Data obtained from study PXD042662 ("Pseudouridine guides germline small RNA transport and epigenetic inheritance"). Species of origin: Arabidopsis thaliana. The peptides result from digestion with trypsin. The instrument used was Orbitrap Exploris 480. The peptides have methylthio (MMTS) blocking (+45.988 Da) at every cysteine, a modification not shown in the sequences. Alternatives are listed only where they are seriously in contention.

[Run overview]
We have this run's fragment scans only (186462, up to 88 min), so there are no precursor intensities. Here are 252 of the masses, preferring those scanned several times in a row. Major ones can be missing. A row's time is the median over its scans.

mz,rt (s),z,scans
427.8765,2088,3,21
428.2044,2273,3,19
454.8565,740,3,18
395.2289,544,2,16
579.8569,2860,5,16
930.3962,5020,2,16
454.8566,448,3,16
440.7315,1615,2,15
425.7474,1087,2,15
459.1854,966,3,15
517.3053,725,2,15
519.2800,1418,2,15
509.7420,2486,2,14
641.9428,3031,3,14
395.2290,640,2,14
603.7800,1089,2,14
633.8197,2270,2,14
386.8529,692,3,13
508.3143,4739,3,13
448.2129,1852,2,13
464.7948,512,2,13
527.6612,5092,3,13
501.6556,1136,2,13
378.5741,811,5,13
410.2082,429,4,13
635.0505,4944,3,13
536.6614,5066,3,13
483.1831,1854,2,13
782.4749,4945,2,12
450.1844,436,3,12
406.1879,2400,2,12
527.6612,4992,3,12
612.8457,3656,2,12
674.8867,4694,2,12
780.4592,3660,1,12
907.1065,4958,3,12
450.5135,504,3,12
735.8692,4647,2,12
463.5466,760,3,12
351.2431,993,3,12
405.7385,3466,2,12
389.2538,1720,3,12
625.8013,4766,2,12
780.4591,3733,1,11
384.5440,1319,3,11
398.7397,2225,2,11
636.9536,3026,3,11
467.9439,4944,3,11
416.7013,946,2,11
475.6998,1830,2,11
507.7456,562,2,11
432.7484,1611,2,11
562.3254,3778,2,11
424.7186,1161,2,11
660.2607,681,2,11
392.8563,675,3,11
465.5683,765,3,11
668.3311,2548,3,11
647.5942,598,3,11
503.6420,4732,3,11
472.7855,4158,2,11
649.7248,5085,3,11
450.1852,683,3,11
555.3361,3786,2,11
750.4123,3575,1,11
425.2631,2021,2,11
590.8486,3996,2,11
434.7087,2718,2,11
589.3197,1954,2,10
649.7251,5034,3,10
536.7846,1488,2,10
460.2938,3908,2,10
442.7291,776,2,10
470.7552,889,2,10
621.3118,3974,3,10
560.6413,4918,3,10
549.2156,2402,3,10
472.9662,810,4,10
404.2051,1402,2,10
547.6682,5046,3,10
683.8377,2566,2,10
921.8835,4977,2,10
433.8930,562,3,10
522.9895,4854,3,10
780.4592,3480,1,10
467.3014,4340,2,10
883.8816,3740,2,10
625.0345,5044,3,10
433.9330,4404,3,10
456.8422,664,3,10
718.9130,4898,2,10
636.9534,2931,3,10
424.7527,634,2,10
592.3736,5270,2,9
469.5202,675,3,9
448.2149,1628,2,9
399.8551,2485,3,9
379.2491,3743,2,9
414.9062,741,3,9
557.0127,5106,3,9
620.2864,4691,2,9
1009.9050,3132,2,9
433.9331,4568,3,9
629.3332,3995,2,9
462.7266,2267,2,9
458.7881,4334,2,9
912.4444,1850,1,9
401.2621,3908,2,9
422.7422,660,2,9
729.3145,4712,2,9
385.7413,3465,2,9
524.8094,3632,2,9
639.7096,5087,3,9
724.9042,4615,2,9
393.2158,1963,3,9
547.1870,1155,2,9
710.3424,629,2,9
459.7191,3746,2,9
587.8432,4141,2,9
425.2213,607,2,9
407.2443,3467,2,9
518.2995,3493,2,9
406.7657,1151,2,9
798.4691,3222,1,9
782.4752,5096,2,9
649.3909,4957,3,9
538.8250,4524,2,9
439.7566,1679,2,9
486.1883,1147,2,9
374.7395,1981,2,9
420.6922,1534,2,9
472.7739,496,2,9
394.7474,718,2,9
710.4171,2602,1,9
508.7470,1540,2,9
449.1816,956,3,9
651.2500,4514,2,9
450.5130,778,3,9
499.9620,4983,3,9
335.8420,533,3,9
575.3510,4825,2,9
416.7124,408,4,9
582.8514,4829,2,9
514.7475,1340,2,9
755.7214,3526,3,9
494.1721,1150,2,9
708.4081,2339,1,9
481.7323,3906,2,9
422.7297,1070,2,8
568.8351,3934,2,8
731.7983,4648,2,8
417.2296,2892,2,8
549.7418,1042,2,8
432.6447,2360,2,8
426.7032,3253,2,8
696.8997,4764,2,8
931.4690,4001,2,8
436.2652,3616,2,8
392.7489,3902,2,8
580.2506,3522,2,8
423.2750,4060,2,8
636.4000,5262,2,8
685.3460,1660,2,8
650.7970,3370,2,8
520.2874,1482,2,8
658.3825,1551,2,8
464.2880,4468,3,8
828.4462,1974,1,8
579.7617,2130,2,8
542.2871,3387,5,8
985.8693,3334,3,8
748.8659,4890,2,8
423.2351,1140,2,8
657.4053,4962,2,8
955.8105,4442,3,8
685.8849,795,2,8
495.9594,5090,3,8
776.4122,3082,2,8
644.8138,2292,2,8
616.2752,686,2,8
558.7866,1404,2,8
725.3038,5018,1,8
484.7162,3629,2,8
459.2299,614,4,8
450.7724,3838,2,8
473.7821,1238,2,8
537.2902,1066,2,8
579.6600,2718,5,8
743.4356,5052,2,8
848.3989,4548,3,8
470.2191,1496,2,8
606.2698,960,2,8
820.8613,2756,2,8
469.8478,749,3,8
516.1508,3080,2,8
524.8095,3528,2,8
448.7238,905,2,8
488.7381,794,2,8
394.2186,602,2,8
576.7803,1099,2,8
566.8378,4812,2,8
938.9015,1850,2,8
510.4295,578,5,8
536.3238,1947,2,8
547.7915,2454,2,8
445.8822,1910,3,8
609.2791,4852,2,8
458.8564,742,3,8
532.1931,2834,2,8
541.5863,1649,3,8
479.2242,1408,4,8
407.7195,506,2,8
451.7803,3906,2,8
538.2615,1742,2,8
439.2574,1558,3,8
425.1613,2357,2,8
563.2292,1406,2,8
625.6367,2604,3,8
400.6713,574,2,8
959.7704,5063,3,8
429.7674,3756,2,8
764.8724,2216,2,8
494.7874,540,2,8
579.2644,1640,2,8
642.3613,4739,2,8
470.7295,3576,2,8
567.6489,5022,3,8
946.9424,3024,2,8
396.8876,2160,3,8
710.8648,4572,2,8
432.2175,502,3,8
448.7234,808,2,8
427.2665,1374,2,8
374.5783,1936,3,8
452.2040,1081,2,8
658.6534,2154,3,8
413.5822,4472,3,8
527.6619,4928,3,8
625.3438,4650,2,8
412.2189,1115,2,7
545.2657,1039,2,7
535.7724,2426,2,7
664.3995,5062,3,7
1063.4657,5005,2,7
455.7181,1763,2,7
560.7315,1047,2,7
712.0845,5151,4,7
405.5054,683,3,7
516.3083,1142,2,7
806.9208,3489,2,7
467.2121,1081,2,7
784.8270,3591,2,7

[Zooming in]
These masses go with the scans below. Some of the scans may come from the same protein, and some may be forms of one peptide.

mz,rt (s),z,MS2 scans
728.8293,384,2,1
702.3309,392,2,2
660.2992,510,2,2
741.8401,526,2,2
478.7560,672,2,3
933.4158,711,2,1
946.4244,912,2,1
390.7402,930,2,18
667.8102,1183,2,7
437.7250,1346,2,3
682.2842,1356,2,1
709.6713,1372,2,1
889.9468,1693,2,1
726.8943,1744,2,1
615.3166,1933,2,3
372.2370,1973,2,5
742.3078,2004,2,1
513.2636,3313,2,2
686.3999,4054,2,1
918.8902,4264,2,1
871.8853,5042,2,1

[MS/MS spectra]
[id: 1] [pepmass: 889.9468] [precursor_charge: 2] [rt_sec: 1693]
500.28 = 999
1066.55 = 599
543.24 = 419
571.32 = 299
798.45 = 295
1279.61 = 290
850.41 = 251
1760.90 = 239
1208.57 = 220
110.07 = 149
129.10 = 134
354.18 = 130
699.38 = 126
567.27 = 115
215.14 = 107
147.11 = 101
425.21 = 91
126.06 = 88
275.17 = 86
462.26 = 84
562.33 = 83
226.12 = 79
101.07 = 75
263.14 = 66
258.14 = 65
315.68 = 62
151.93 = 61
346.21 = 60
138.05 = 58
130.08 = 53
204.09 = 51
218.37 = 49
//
First choice: ELDQNIHMVQAPGAQK
Chance of being right: 99%
Ion assignments:
y1 +K: 147.11
y2 +Q: 275.17
y3 +A: 346.21
y5 +PG: 500.28
y6 +A: 571.32
y7 +Q: 699.38
y8 +V: 798.45
y10 +HM: 1066.55
b7: 850.41
b10 +MVQ: 1208.57
b11 +A: 1279.61
y1-H2O: 129.10
y2-NH3: 258.14
a2: 215.14
APG internal: 226.12
QAPG internal: 354.18
imm. Q: 101.07
imm. H: 110.07

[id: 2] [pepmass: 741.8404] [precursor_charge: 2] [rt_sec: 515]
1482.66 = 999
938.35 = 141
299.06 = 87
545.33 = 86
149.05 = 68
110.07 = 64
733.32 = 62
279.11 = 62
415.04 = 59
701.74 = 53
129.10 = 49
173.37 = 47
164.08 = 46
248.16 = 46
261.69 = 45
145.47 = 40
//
First choice: (+26)-HDDSSDSPAPVTTK
Chance of being right: 40%
Ion assignments:
y2 +TK: 248.16
y5 +PVT: 545.33
b1 +(+26)-H: 164.08
b2 +D: 279.11
b9: 938.35
y1-H2O: 129.10
precursor-NH3²⁺: 733.32
imm. H: 110.07

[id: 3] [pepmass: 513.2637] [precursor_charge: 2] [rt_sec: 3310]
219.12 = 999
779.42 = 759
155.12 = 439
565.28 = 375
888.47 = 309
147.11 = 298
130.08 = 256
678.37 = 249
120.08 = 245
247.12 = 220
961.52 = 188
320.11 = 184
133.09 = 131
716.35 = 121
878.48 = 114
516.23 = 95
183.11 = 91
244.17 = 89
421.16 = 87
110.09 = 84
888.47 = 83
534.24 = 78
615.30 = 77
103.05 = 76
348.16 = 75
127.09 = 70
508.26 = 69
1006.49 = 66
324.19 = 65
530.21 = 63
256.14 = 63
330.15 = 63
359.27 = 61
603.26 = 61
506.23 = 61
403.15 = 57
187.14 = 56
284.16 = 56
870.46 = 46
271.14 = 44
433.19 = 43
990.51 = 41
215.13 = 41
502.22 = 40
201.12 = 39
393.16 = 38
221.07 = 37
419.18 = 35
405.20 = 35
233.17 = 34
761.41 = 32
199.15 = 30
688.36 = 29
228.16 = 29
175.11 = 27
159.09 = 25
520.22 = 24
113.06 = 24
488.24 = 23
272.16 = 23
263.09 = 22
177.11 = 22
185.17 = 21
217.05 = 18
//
First choice: M(ox)VTLGCLVK
Chance of being right: 99%
Ion assignments:
y1 +K: 147.11
y3 +LV: 359.27
y4 +C: 508.26
y5 +G: 565.28
y6 +L: 678.37
y7 +T: 779.42
y8 +V: 878.48
b3 +M(ox)VT: 348.16
y7-H2O: 761.41
b2-CH4SO: 183.11
b3-CH4SO: 284.16
b3-H2O: 330.15
b6-CH4SO: 603.26
b7-CH4SO: 716.35
a2: 219.12
CL internal: 263.09
TLG internal: 272.16
LGC internal: 320.11
GCLV internal: 419.18
TLGC internal: 421.16
LGCL internal: 433.19

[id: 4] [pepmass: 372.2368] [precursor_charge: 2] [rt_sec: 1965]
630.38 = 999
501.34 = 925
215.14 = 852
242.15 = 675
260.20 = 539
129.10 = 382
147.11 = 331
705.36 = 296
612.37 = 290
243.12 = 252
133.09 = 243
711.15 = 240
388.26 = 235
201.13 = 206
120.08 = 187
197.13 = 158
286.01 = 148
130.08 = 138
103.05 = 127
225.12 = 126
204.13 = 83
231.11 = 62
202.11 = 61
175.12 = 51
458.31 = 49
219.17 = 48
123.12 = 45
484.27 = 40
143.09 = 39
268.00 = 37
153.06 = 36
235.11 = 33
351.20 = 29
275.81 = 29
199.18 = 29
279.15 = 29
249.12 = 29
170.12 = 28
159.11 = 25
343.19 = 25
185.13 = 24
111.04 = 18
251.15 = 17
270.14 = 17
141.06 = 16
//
First choice: IELGAKL
Chance of being right: 75%
Ion assignments:
y2 +KL: 260.20
y4 +GA: 388.26
y5 +L: 501.34
y6 +E: 630.38
b5: 484.27
b6 +K: 612.37
b2-H2O: 225.12
a2: 215.14
LGA internal: 242.15

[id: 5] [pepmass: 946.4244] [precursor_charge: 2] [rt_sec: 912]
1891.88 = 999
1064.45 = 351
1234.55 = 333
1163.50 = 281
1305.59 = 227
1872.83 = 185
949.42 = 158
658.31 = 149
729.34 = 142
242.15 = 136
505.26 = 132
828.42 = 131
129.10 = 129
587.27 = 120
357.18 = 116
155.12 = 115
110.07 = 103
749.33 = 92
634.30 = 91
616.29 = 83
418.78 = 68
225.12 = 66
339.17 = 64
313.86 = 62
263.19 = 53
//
First choice: (+26)-SKDTEAAVDAEDESAAEK
Chance of being right: 85%
Ion assignments:
y5: 505.26
y6 +E: 634.30
y7 +D: 749.33
y9 +AE: 949.42
y10 +D: 1064.45
y11 +V: 1163.50
y12 +A: 1234.55
y13 +A: 1305.59
b2 +(+26)-SK: 242.15
b3 +D: 357.18
b5 +TE: 587.27
b6 +A: 658.31
b7 +A: 729.34
b8 +V: 828.42
y1-H2O: 129.10
y6-H2O: 616.29
b2-NH3: 225.12
b3-H2O: 339.17

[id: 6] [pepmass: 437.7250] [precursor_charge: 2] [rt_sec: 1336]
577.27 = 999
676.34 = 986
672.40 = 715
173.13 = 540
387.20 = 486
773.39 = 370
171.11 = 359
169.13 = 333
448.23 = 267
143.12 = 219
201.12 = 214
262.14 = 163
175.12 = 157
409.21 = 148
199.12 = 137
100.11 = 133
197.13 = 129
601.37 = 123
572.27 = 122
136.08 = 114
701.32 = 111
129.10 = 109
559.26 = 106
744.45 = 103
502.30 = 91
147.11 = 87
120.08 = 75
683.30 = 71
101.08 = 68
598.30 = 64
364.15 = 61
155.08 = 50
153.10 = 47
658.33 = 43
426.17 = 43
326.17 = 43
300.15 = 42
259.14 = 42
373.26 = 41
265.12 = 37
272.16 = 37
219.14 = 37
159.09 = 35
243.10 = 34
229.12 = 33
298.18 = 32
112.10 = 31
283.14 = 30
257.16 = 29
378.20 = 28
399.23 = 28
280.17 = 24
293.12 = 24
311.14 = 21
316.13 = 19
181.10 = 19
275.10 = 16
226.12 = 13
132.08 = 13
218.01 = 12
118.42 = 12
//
First choice: TPVEWSR
Chance of being right: 99%
Ion assignments:
y1 +R: 175.12
y3 +WS: 448.23
y4 +E: 577.27
y5 +V: 676.34
y6 +P: 773.39
y6²⁺: 387.20
b3 +TPV: 298.18
y4-H2O: 559.26
y5-H2O: 658.33
y6-H2O²⁺: 378.20
b2-H2O: 181.10
b3-H2O: 280.17
b4-H2O: 409.21
a2: 171.11
PV-CO internal: 169.13
PV internal: 197.13
VE internal: 229.12
EW internal: 316.13
PVE internal: 326.17
imm. W: 159.09

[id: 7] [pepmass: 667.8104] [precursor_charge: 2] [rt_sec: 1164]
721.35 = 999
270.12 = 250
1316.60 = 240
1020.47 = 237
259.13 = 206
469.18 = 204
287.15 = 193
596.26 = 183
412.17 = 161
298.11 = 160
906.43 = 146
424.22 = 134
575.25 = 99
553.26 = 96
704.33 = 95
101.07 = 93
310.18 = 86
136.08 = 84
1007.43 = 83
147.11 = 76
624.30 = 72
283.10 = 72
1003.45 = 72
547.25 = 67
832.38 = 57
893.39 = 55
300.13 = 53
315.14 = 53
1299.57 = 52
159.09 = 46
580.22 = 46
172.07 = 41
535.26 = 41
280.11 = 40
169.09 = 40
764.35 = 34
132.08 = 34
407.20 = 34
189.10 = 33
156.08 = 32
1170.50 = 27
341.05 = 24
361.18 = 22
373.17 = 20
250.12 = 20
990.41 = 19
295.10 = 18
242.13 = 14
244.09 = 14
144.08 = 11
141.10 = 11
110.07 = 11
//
First choice: QWNGQPAENYK
Chance of being right: 99%
Ion assignments:
y1 +K: 147.11
y2 +Y: 310.18
y3 +N: 424.22
y4 +E: 553.26
y5 +A: 624.30
y6 +P: 721.35
y6²⁺: 361.18
y8 +GQ: 906.43
y9 +N: 1020.47
b2 +QW: 315.14
y3-NH3: 407.20
y4-H2O: 535.26
y6-NH3: 704.33
y7-NH3: 832.38
y9-NH3: 1003.45
b4-NH3: 469.18
b5-H2O: 596.26
b7-H2O: 764.35
b8-H2O: 893.39
b9-H2O: 1007.43
b10-H2O: 1170.50
a1: 101.07
a2: 287.15
NG-CO internal: 144.08
NG internal: 172.07
EN internal: 244.09
NGQ internal: 300.13
PAENY internal: 575.25
imm. Y: 136.08
imm. W: 159.09

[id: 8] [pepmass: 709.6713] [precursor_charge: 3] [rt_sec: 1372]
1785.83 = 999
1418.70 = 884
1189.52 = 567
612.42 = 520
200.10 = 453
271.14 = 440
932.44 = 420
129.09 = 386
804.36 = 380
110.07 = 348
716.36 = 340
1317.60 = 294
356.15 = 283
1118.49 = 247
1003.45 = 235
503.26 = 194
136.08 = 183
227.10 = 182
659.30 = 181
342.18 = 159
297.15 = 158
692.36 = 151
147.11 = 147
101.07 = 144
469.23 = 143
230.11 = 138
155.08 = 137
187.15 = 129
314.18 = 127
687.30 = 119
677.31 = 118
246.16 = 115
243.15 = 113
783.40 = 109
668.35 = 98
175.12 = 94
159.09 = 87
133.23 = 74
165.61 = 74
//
First choice: GAAAAPEEIKADAENGEAGEAR
Chance of being right: 90%
Ion assignments:
y1 +R: 175.12
y2 +A: 246.16
y5 +AGE: 503.26
y10: 1003.45
y11 +D: 1118.49
y12 +A: 1189.52
y13 +K: 1317.60
y13²⁺: 659.30
y17: 1785.83
b3 +GAA: 200.10
b4 +A: 271.14
b5 +A: 342.18
b17-NH3²⁺: 804.36
b20-H2O²⁺: 932.44
a2: 101.07
a4: 243.15
a5: 314.18
PE internal: 227.10
PEE internal: 356.15
PEEI internal: 469.23

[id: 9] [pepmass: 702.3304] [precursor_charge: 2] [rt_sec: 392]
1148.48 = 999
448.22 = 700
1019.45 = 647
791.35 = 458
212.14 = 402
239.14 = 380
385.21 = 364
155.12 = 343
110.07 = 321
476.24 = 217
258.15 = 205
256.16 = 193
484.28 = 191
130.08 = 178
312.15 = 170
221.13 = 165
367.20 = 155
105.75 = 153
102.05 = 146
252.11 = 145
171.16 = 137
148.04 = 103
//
First choice: (+26)-TKEVEGEEAEEK
Chance of being right: 35%
Ion assignments:
y4: 476.24
y7 +GEE: 791.35
y9 +VE: 1019.45
y10 +E: 1148.48
b2 +(+26)-TK: 256.16
b3 +E: 385.21
b4 +V: 484.28
y2-H2O: 258.15
b2-NH3: 239.14
b3-H2O: 367.20
imm. E: 102.05

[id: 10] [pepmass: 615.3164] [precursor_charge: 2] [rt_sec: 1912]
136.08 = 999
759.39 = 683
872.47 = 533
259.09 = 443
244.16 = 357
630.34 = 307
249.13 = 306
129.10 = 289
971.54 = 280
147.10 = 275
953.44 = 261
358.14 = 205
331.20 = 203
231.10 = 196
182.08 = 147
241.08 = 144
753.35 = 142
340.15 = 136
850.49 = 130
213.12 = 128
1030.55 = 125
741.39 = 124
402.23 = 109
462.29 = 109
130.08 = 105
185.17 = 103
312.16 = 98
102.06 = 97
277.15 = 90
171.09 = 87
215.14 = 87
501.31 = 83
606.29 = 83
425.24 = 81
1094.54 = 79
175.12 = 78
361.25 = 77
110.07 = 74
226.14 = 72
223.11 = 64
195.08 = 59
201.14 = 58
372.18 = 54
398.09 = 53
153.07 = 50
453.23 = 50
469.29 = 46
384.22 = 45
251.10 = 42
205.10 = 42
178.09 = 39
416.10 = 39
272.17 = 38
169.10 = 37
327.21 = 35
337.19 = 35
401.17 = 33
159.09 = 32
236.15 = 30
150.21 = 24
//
First choice: EEVIEEVASPK
Chance of being right: 99%
Ion assignments:
y2 +PK: 244.16
y3 +S: 331.20
y4 +A: 402.23
y5 +V: 501.31
y6 +E: 630.34
y7 +E: 759.39
y8 +I: 872.47
y9 +V: 971.54
b2 +EE: 259.09
y4-H2O: 384.22
y7-H2O: 741.39
b2-H2O: 241.08
b3-H2O: 340.15
b4-H2O: 453.23
a1: 102.06
a2: 231.10
IEE internal: 372.18

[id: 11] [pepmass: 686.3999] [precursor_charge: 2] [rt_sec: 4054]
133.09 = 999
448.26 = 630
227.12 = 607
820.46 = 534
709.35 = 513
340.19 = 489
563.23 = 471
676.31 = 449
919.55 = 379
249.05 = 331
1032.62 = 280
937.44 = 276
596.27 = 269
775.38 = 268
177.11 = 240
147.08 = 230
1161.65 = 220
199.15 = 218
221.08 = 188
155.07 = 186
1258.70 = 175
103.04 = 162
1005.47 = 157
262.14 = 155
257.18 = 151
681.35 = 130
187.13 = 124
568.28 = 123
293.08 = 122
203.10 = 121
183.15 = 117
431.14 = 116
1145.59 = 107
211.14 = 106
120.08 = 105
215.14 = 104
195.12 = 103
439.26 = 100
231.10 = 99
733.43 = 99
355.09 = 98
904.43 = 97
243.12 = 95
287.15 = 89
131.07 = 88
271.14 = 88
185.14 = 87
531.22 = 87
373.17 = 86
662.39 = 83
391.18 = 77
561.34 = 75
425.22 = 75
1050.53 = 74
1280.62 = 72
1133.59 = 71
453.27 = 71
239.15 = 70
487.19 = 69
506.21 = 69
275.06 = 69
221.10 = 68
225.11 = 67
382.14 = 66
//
First choice: IPEIVSATLPGFK
Chance of being right: 99%
Ion assignments:
y4: 448.26
y5 +L: 561.34
y6 +T: 662.39
y7 +A: 733.43
y8 +S: 820.46
y10 +IV: 1032.62
y11 +E: 1161.65
y12 +P: 1258.70
b2 +IP: 211.14
b3 +E: 340.19
b4 +I: 453.27
a2: 183.15
PEIV internal: 439.26
imm. F: 120.08
Probable co-eluting peptide: LTEDHIPMLTEVLGDEDK (3+, m/z 685.67): b2 215.14, y2 262.14, y3 391.18, y4 506.21, y5 563.23, b5 596.27, y6 676.31, b6 709.35, y7 775.38, y8 904.43, b8 937.44, y9 1005.47, b9 1050.53, b11 1280.62

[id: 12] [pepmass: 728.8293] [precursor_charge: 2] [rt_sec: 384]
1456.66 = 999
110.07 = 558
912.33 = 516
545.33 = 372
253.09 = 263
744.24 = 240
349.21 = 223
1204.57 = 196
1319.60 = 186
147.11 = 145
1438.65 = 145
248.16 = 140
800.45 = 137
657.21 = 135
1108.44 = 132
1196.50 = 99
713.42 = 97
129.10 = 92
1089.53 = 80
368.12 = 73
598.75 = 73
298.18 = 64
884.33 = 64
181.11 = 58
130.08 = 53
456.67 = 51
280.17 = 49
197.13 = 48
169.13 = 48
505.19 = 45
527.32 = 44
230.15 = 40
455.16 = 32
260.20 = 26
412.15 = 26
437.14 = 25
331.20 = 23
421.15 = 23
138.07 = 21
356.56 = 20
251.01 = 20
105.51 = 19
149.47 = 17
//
First choice: HDDSSDSPAPVTTK
Chance of being right: 99%
Ion assignments:
y1 +K: 147.11
y2 +T: 248.16
y3 +T: 349.21
y5 +PV: 545.33
y7 +PA: 713.42
y8 +S: 800.45
y11 +SSD: 1089.53
y12 +D: 1204.57
y13 +D: 1319.60
b2 +HD: 253.09
b3 +D: 368.12
b4 +S: 455.16
b6 +SD: 657.21
b7 +S: 744.24
b8²⁺ +P: 421.15
b9 +A: 912.33
b9²⁺: 456.67
b10²⁺ +P: 505.19
y1-H2O: 129.10
y1-NH3: 130.08
y2-H2O: 230.15
y3-H2O: 331.20
y5-H2O: 527.32
b4-H2O: 437.14
b8-H2O²⁺: 412.15
a9: 884.33
precursor: 1456.66
PV-CO internal: 169.13
PV internal: 197.13
PVT-H2O internal: 280.17
PVT internal: 298.18
imm. H: 110.07

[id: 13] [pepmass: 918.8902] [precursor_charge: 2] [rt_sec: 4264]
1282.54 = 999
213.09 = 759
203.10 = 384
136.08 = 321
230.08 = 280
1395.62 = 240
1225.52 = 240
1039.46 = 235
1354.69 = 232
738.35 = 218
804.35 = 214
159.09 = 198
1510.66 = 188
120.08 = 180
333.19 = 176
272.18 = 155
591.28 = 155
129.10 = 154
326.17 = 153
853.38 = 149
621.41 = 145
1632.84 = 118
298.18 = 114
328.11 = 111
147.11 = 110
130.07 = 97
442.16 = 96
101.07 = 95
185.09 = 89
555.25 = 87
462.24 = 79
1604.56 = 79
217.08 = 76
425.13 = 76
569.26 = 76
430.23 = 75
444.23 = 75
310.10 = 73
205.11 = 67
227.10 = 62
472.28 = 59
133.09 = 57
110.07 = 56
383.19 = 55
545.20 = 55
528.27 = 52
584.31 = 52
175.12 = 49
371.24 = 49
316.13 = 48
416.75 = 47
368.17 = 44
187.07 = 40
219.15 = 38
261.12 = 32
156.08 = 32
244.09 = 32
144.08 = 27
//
First choice: NDPDIGGEWDFEEWK
Chance of being right: 99%
Ion assignments:
y1 +K: 147.11
y2 +W: 333.19
y3 +E: 462.24
y4 +E: 591.28
y5 +F: 738.35
y6 +D: 853.38
y7 +W: 1039.46
y9 +GE: 1225.52
y10 +G: 1282.54
y11 +I: 1395.62
y12 +D: 1510.66
y13²⁺ +P: 804.35
b4: 442.16
y1-H2O: 129.10
y3-H2O: 444.23
b3-NH3: 310.10
b4-NH3: 425.13
DP-CO internal: 185.09
GE internal: 187.07
DP internal: 213.09
GGE internal: 244.09
EW internal: 316.13
DPD internal: 328.11
PDIGGE internal: 569.26
imm. F: 120.08
imm. W: 159.09

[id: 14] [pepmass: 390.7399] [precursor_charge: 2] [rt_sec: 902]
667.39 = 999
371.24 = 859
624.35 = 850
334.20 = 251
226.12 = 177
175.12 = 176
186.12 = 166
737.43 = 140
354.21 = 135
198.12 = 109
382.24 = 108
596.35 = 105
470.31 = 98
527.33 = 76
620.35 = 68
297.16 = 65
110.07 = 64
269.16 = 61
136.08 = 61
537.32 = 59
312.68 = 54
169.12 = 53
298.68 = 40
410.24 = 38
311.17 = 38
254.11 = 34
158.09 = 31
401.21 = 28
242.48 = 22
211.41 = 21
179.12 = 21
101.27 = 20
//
First choice: GGPVVVPR
Chance of being right: 35%
Ion assignments:
y1 +R: 175.12
y3 +VP: 371.24
y4 +V: 470.31
b4: 311.17
b5 +V: 410.24
y1-NH3: 158.09
a5: 382.24

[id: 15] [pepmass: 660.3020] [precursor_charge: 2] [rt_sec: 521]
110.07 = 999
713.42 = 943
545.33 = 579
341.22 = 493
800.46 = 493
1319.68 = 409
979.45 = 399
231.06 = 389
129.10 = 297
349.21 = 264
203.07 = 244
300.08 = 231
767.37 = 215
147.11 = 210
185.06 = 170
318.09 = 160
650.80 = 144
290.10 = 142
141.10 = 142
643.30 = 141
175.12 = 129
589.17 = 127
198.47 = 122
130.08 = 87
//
Against scan 12, the neutral mass is about 137.05 Da lighter. The peaks in common include scan 12's y1, y3, y5, y7 and y8. Moved by the same mass: that scan's b3 to 231.06 (b2 here), b4 to 318.09 (b3 here).
First choice: DDSSDSPAPVTTK
Chance of being right: 99%
Ion assignments:
y1 +K: 147.11
y3 +TT: 349.21
y5 +PV: 545.33
y7 +PA: 713.42
y8 +S: 800.46
b2 +DD: 231.06
b3 +S: 318.09
y1-H2O: 129.10
b3-H2O: 300.08
b6-H2O: 589.17
a2: 203.07
a3: 290.10

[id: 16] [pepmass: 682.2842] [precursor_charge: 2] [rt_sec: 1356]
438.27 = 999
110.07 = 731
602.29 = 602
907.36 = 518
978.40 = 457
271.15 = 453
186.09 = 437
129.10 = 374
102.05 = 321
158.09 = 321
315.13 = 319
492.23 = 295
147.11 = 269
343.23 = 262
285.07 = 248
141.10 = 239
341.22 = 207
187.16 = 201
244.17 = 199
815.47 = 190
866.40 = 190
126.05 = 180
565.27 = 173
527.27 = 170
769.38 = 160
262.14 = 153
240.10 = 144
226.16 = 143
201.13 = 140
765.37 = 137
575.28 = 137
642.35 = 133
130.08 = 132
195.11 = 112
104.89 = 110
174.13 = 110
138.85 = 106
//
First choice: NAEAAGNEDCPVK
Chance of being right: 99%
Ion assignments:
y1 +K: 147.11
y3 +PV: 343.23
y4 +C: 492.23
y8: 907.36
y9 +A: 978.40
b2 +NA: 186.09
b3 +E: 315.13
y1-H2O: 129.10
a2: 158.09
imm. E: 102.05

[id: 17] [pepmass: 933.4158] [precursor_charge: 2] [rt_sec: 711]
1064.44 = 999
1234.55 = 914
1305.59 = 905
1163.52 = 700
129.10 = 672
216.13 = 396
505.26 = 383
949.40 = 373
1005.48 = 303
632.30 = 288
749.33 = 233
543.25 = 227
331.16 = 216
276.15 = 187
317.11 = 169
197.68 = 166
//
Relative to scan 5, this peptide measures about 26.02 Da lighter. Recurring here: that scan's y5, y7, y9, y10, y11, y12 and y13. Moved by the same mass: scan 5's b2 to 216.13, b3 to 331.16, b6 to 632.30.
First choice: SKDTEAAVDAEDESAAEK
Chance of being right: 99%
Ion assignments:
y2 +EK: 276.15
y5 +SAA: 505.26
y7 +DE: 749.33
y9 +AE: 949.40
y10 +D: 1064.44
y11 +V: 1163.52
y12 +A: 1234.55
y13 +A: 1305.59
b2 +SK: 216.13
b3 +D: 331.16
b6 +TEA: 632.30
y1-H2O: 129.10
b5-H2O: 543.25

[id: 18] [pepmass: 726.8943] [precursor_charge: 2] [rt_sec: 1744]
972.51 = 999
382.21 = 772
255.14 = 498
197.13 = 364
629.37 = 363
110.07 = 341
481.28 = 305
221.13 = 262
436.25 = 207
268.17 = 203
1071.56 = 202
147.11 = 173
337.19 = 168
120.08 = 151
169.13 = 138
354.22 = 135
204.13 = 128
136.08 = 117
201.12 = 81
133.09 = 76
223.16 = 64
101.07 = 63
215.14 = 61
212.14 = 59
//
First choice: (+26)-LGANVGSAQGPTGLGK
Chance of being right: 40%
Ion assignments:
y1 +K: 147.11
y2 +G: 204.13
y7: 629.37
y11: 972.51
b2 +(+26)-LG: 197.13
b3 +A: 268.17
b4 +N: 382.21
b5 +V: 481.28
a2: 169.13
a4: 354.22
imm. Q: 101.07

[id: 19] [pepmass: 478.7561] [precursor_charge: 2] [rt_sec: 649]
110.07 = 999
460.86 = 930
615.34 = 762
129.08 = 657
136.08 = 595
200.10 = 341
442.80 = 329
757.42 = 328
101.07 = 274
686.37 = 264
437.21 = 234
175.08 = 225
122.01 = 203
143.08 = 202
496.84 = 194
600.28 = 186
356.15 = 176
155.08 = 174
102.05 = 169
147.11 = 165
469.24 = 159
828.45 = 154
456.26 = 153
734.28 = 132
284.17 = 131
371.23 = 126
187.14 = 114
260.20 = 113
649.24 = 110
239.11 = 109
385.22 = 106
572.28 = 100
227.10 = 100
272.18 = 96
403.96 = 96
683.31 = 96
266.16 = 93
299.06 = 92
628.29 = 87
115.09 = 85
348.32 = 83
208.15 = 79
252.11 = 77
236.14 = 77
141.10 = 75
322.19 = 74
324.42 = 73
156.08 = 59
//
First choice: GAAAAPEEIK
Chance of being right: 99%
Ion assignments:
y1 +K: 147.11
y2 +I: 260.20
y5 +PEE: 615.34
y6 +A: 686.37
y7 +A: 757.42
y8 +A: 828.45
b3 +GAA: 200.10
y3-H2O: 371.23
a2: 101.07
PEE internal: 356.15

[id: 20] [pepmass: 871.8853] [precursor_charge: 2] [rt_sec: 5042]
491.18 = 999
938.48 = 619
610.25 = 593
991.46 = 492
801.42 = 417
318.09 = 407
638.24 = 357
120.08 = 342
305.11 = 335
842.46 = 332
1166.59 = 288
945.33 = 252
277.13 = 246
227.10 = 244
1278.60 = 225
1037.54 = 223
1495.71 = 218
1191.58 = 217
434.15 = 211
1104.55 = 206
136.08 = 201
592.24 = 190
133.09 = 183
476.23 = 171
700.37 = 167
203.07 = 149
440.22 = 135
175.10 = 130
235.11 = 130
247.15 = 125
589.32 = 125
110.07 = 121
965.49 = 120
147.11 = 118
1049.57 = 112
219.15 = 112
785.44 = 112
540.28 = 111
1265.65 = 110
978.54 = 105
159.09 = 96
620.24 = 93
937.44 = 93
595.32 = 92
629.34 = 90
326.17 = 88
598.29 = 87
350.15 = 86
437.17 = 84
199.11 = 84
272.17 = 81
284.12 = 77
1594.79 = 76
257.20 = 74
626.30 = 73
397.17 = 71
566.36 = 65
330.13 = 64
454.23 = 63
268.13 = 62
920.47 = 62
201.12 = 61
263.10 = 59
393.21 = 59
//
First choice: SDDFSSLCGPVIDDVK
Chance of being right: 99%
Ion assignments:
y1 +K: 147.11
y4 +DDV: 476.23
y5 +I: 589.32
y7 +PV: 785.44
y8 +G: 842.46
y9 +C: 991.46
y10 +L: 1104.55
y11 +S: 1191.58
y12 +S: 1278.60
b3 +SDD: 318.09
DDV internal: 330.13
DFSS internal: 437.17
imm. F: 120.08

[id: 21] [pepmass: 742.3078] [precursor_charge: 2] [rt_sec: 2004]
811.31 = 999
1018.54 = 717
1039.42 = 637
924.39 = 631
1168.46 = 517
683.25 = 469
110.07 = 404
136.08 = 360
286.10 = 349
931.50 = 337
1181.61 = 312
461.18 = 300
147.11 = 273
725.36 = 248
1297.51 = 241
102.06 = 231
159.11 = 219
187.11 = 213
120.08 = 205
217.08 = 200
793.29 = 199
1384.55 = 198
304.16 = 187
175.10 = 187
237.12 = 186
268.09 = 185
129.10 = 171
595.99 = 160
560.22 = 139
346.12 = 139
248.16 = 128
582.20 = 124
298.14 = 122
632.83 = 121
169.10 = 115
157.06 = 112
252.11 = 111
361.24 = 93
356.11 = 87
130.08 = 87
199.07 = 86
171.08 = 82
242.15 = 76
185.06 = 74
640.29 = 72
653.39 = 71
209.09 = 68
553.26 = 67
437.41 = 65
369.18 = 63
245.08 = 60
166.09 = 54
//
First choice: VSEEDIQTCEER
Chance of being right: 99%
Ion assignments:
y2 +ER: 304.16
y4 +CE: 582.20
y5 +T: 683.25
y6 +Q: 811.31
y7 +I: 924.39
y8 +D: 1039.42
y9 +E: 1168.46
y10 +E: 1297.51
y11 +S: 1384.55
b2 +VS: 187.11
b5 +EED: 560.22
b2-H2O: 169.10
b3-H2O: 298.14
a2: 159.11
SE-H2O internal: 199.07
SE internal: 217.08
IQ internal: 242.15
ED internal: 245.08
SEE internal: 346.12
imm. E: 102.06

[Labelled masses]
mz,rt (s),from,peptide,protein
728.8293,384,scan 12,HDDSSDSPAPVTTK,CBF5
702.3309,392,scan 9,(+26)-TKEVEGEEAEEK (only a guess),"CBF5, if the peptide is right"
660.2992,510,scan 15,DDSSDSPAPVTTK,CBF5
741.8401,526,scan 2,(+26)-HDDSSDSPAPVTTK (only a guess),"CBF5, if the peptide is right"
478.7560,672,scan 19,GAAAAPEEIK,CBF5
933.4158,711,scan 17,SKDTEAAVDAEDESAAEK,CBF5
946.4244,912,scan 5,(+26)-SKDTEAAVDAEDESAAEK,CBF5
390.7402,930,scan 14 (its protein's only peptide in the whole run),GGPVVVPR (only a guess),"hypothetical protein (A0A7G2ENA6), if the peptide is right (rests on one peptide)"
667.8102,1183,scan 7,QWNGQPAENYK,-
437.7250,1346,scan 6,TPVEWSR,CBF5
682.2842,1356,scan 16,NAEAAGNEDCPVK,At2g40290
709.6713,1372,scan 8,GAAAAPEEIKADAENGEAGEAR,CBF5
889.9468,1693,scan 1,ELDQNIHMVQAPGAQK,RPL24C
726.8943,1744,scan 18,(+26)-LGANVGSAQGPTGLGK (only a guess),"psbC, if the peptide is right"
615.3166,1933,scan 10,EEVIEEVASPK,CBF5
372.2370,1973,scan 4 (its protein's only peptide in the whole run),IELGAKL (uncertain),"Transcription factor (Q9C6K4), if the peptide is right (rests on one peptide)"
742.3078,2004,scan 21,VSEEDIQTCEER,At2g40290
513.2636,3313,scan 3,M(ox)VTLGCLVK,-
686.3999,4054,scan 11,IPEIVSATLPGFK,AIG2LB
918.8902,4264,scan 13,NDPDIGGEWDFEEWK,AIG2LB
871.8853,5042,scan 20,SDDFSSLCGPVIDDVK,DGR2 (or a close relative)

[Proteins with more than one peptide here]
- Scans 5, 6, 8, 10, 12, 15, 17 and 19: 7 peptides of H/ACA ribonucleoprotein complex subunit 4 (CBF5, Q9LD90). These scans cover residues 399-405, 419-440, 444-457, 507-517 and 526-543 of its 565 residues. Scans 2 and 9 may belong here too.
- Scans 11 and 13: 2 peptides of AIG2-like protein B (AIG2LB, Q9FIX1). These scans cover residues 31-43 and 114-128 of its 172 residues.
- Scans 16 and 21: 2 peptides of Eukaryotic translation initiation factor 2 subunit alpha homolog (At2g40290, Q9SIZ2). These scans cover residues 94-105 and 230-242 of its 344 residues.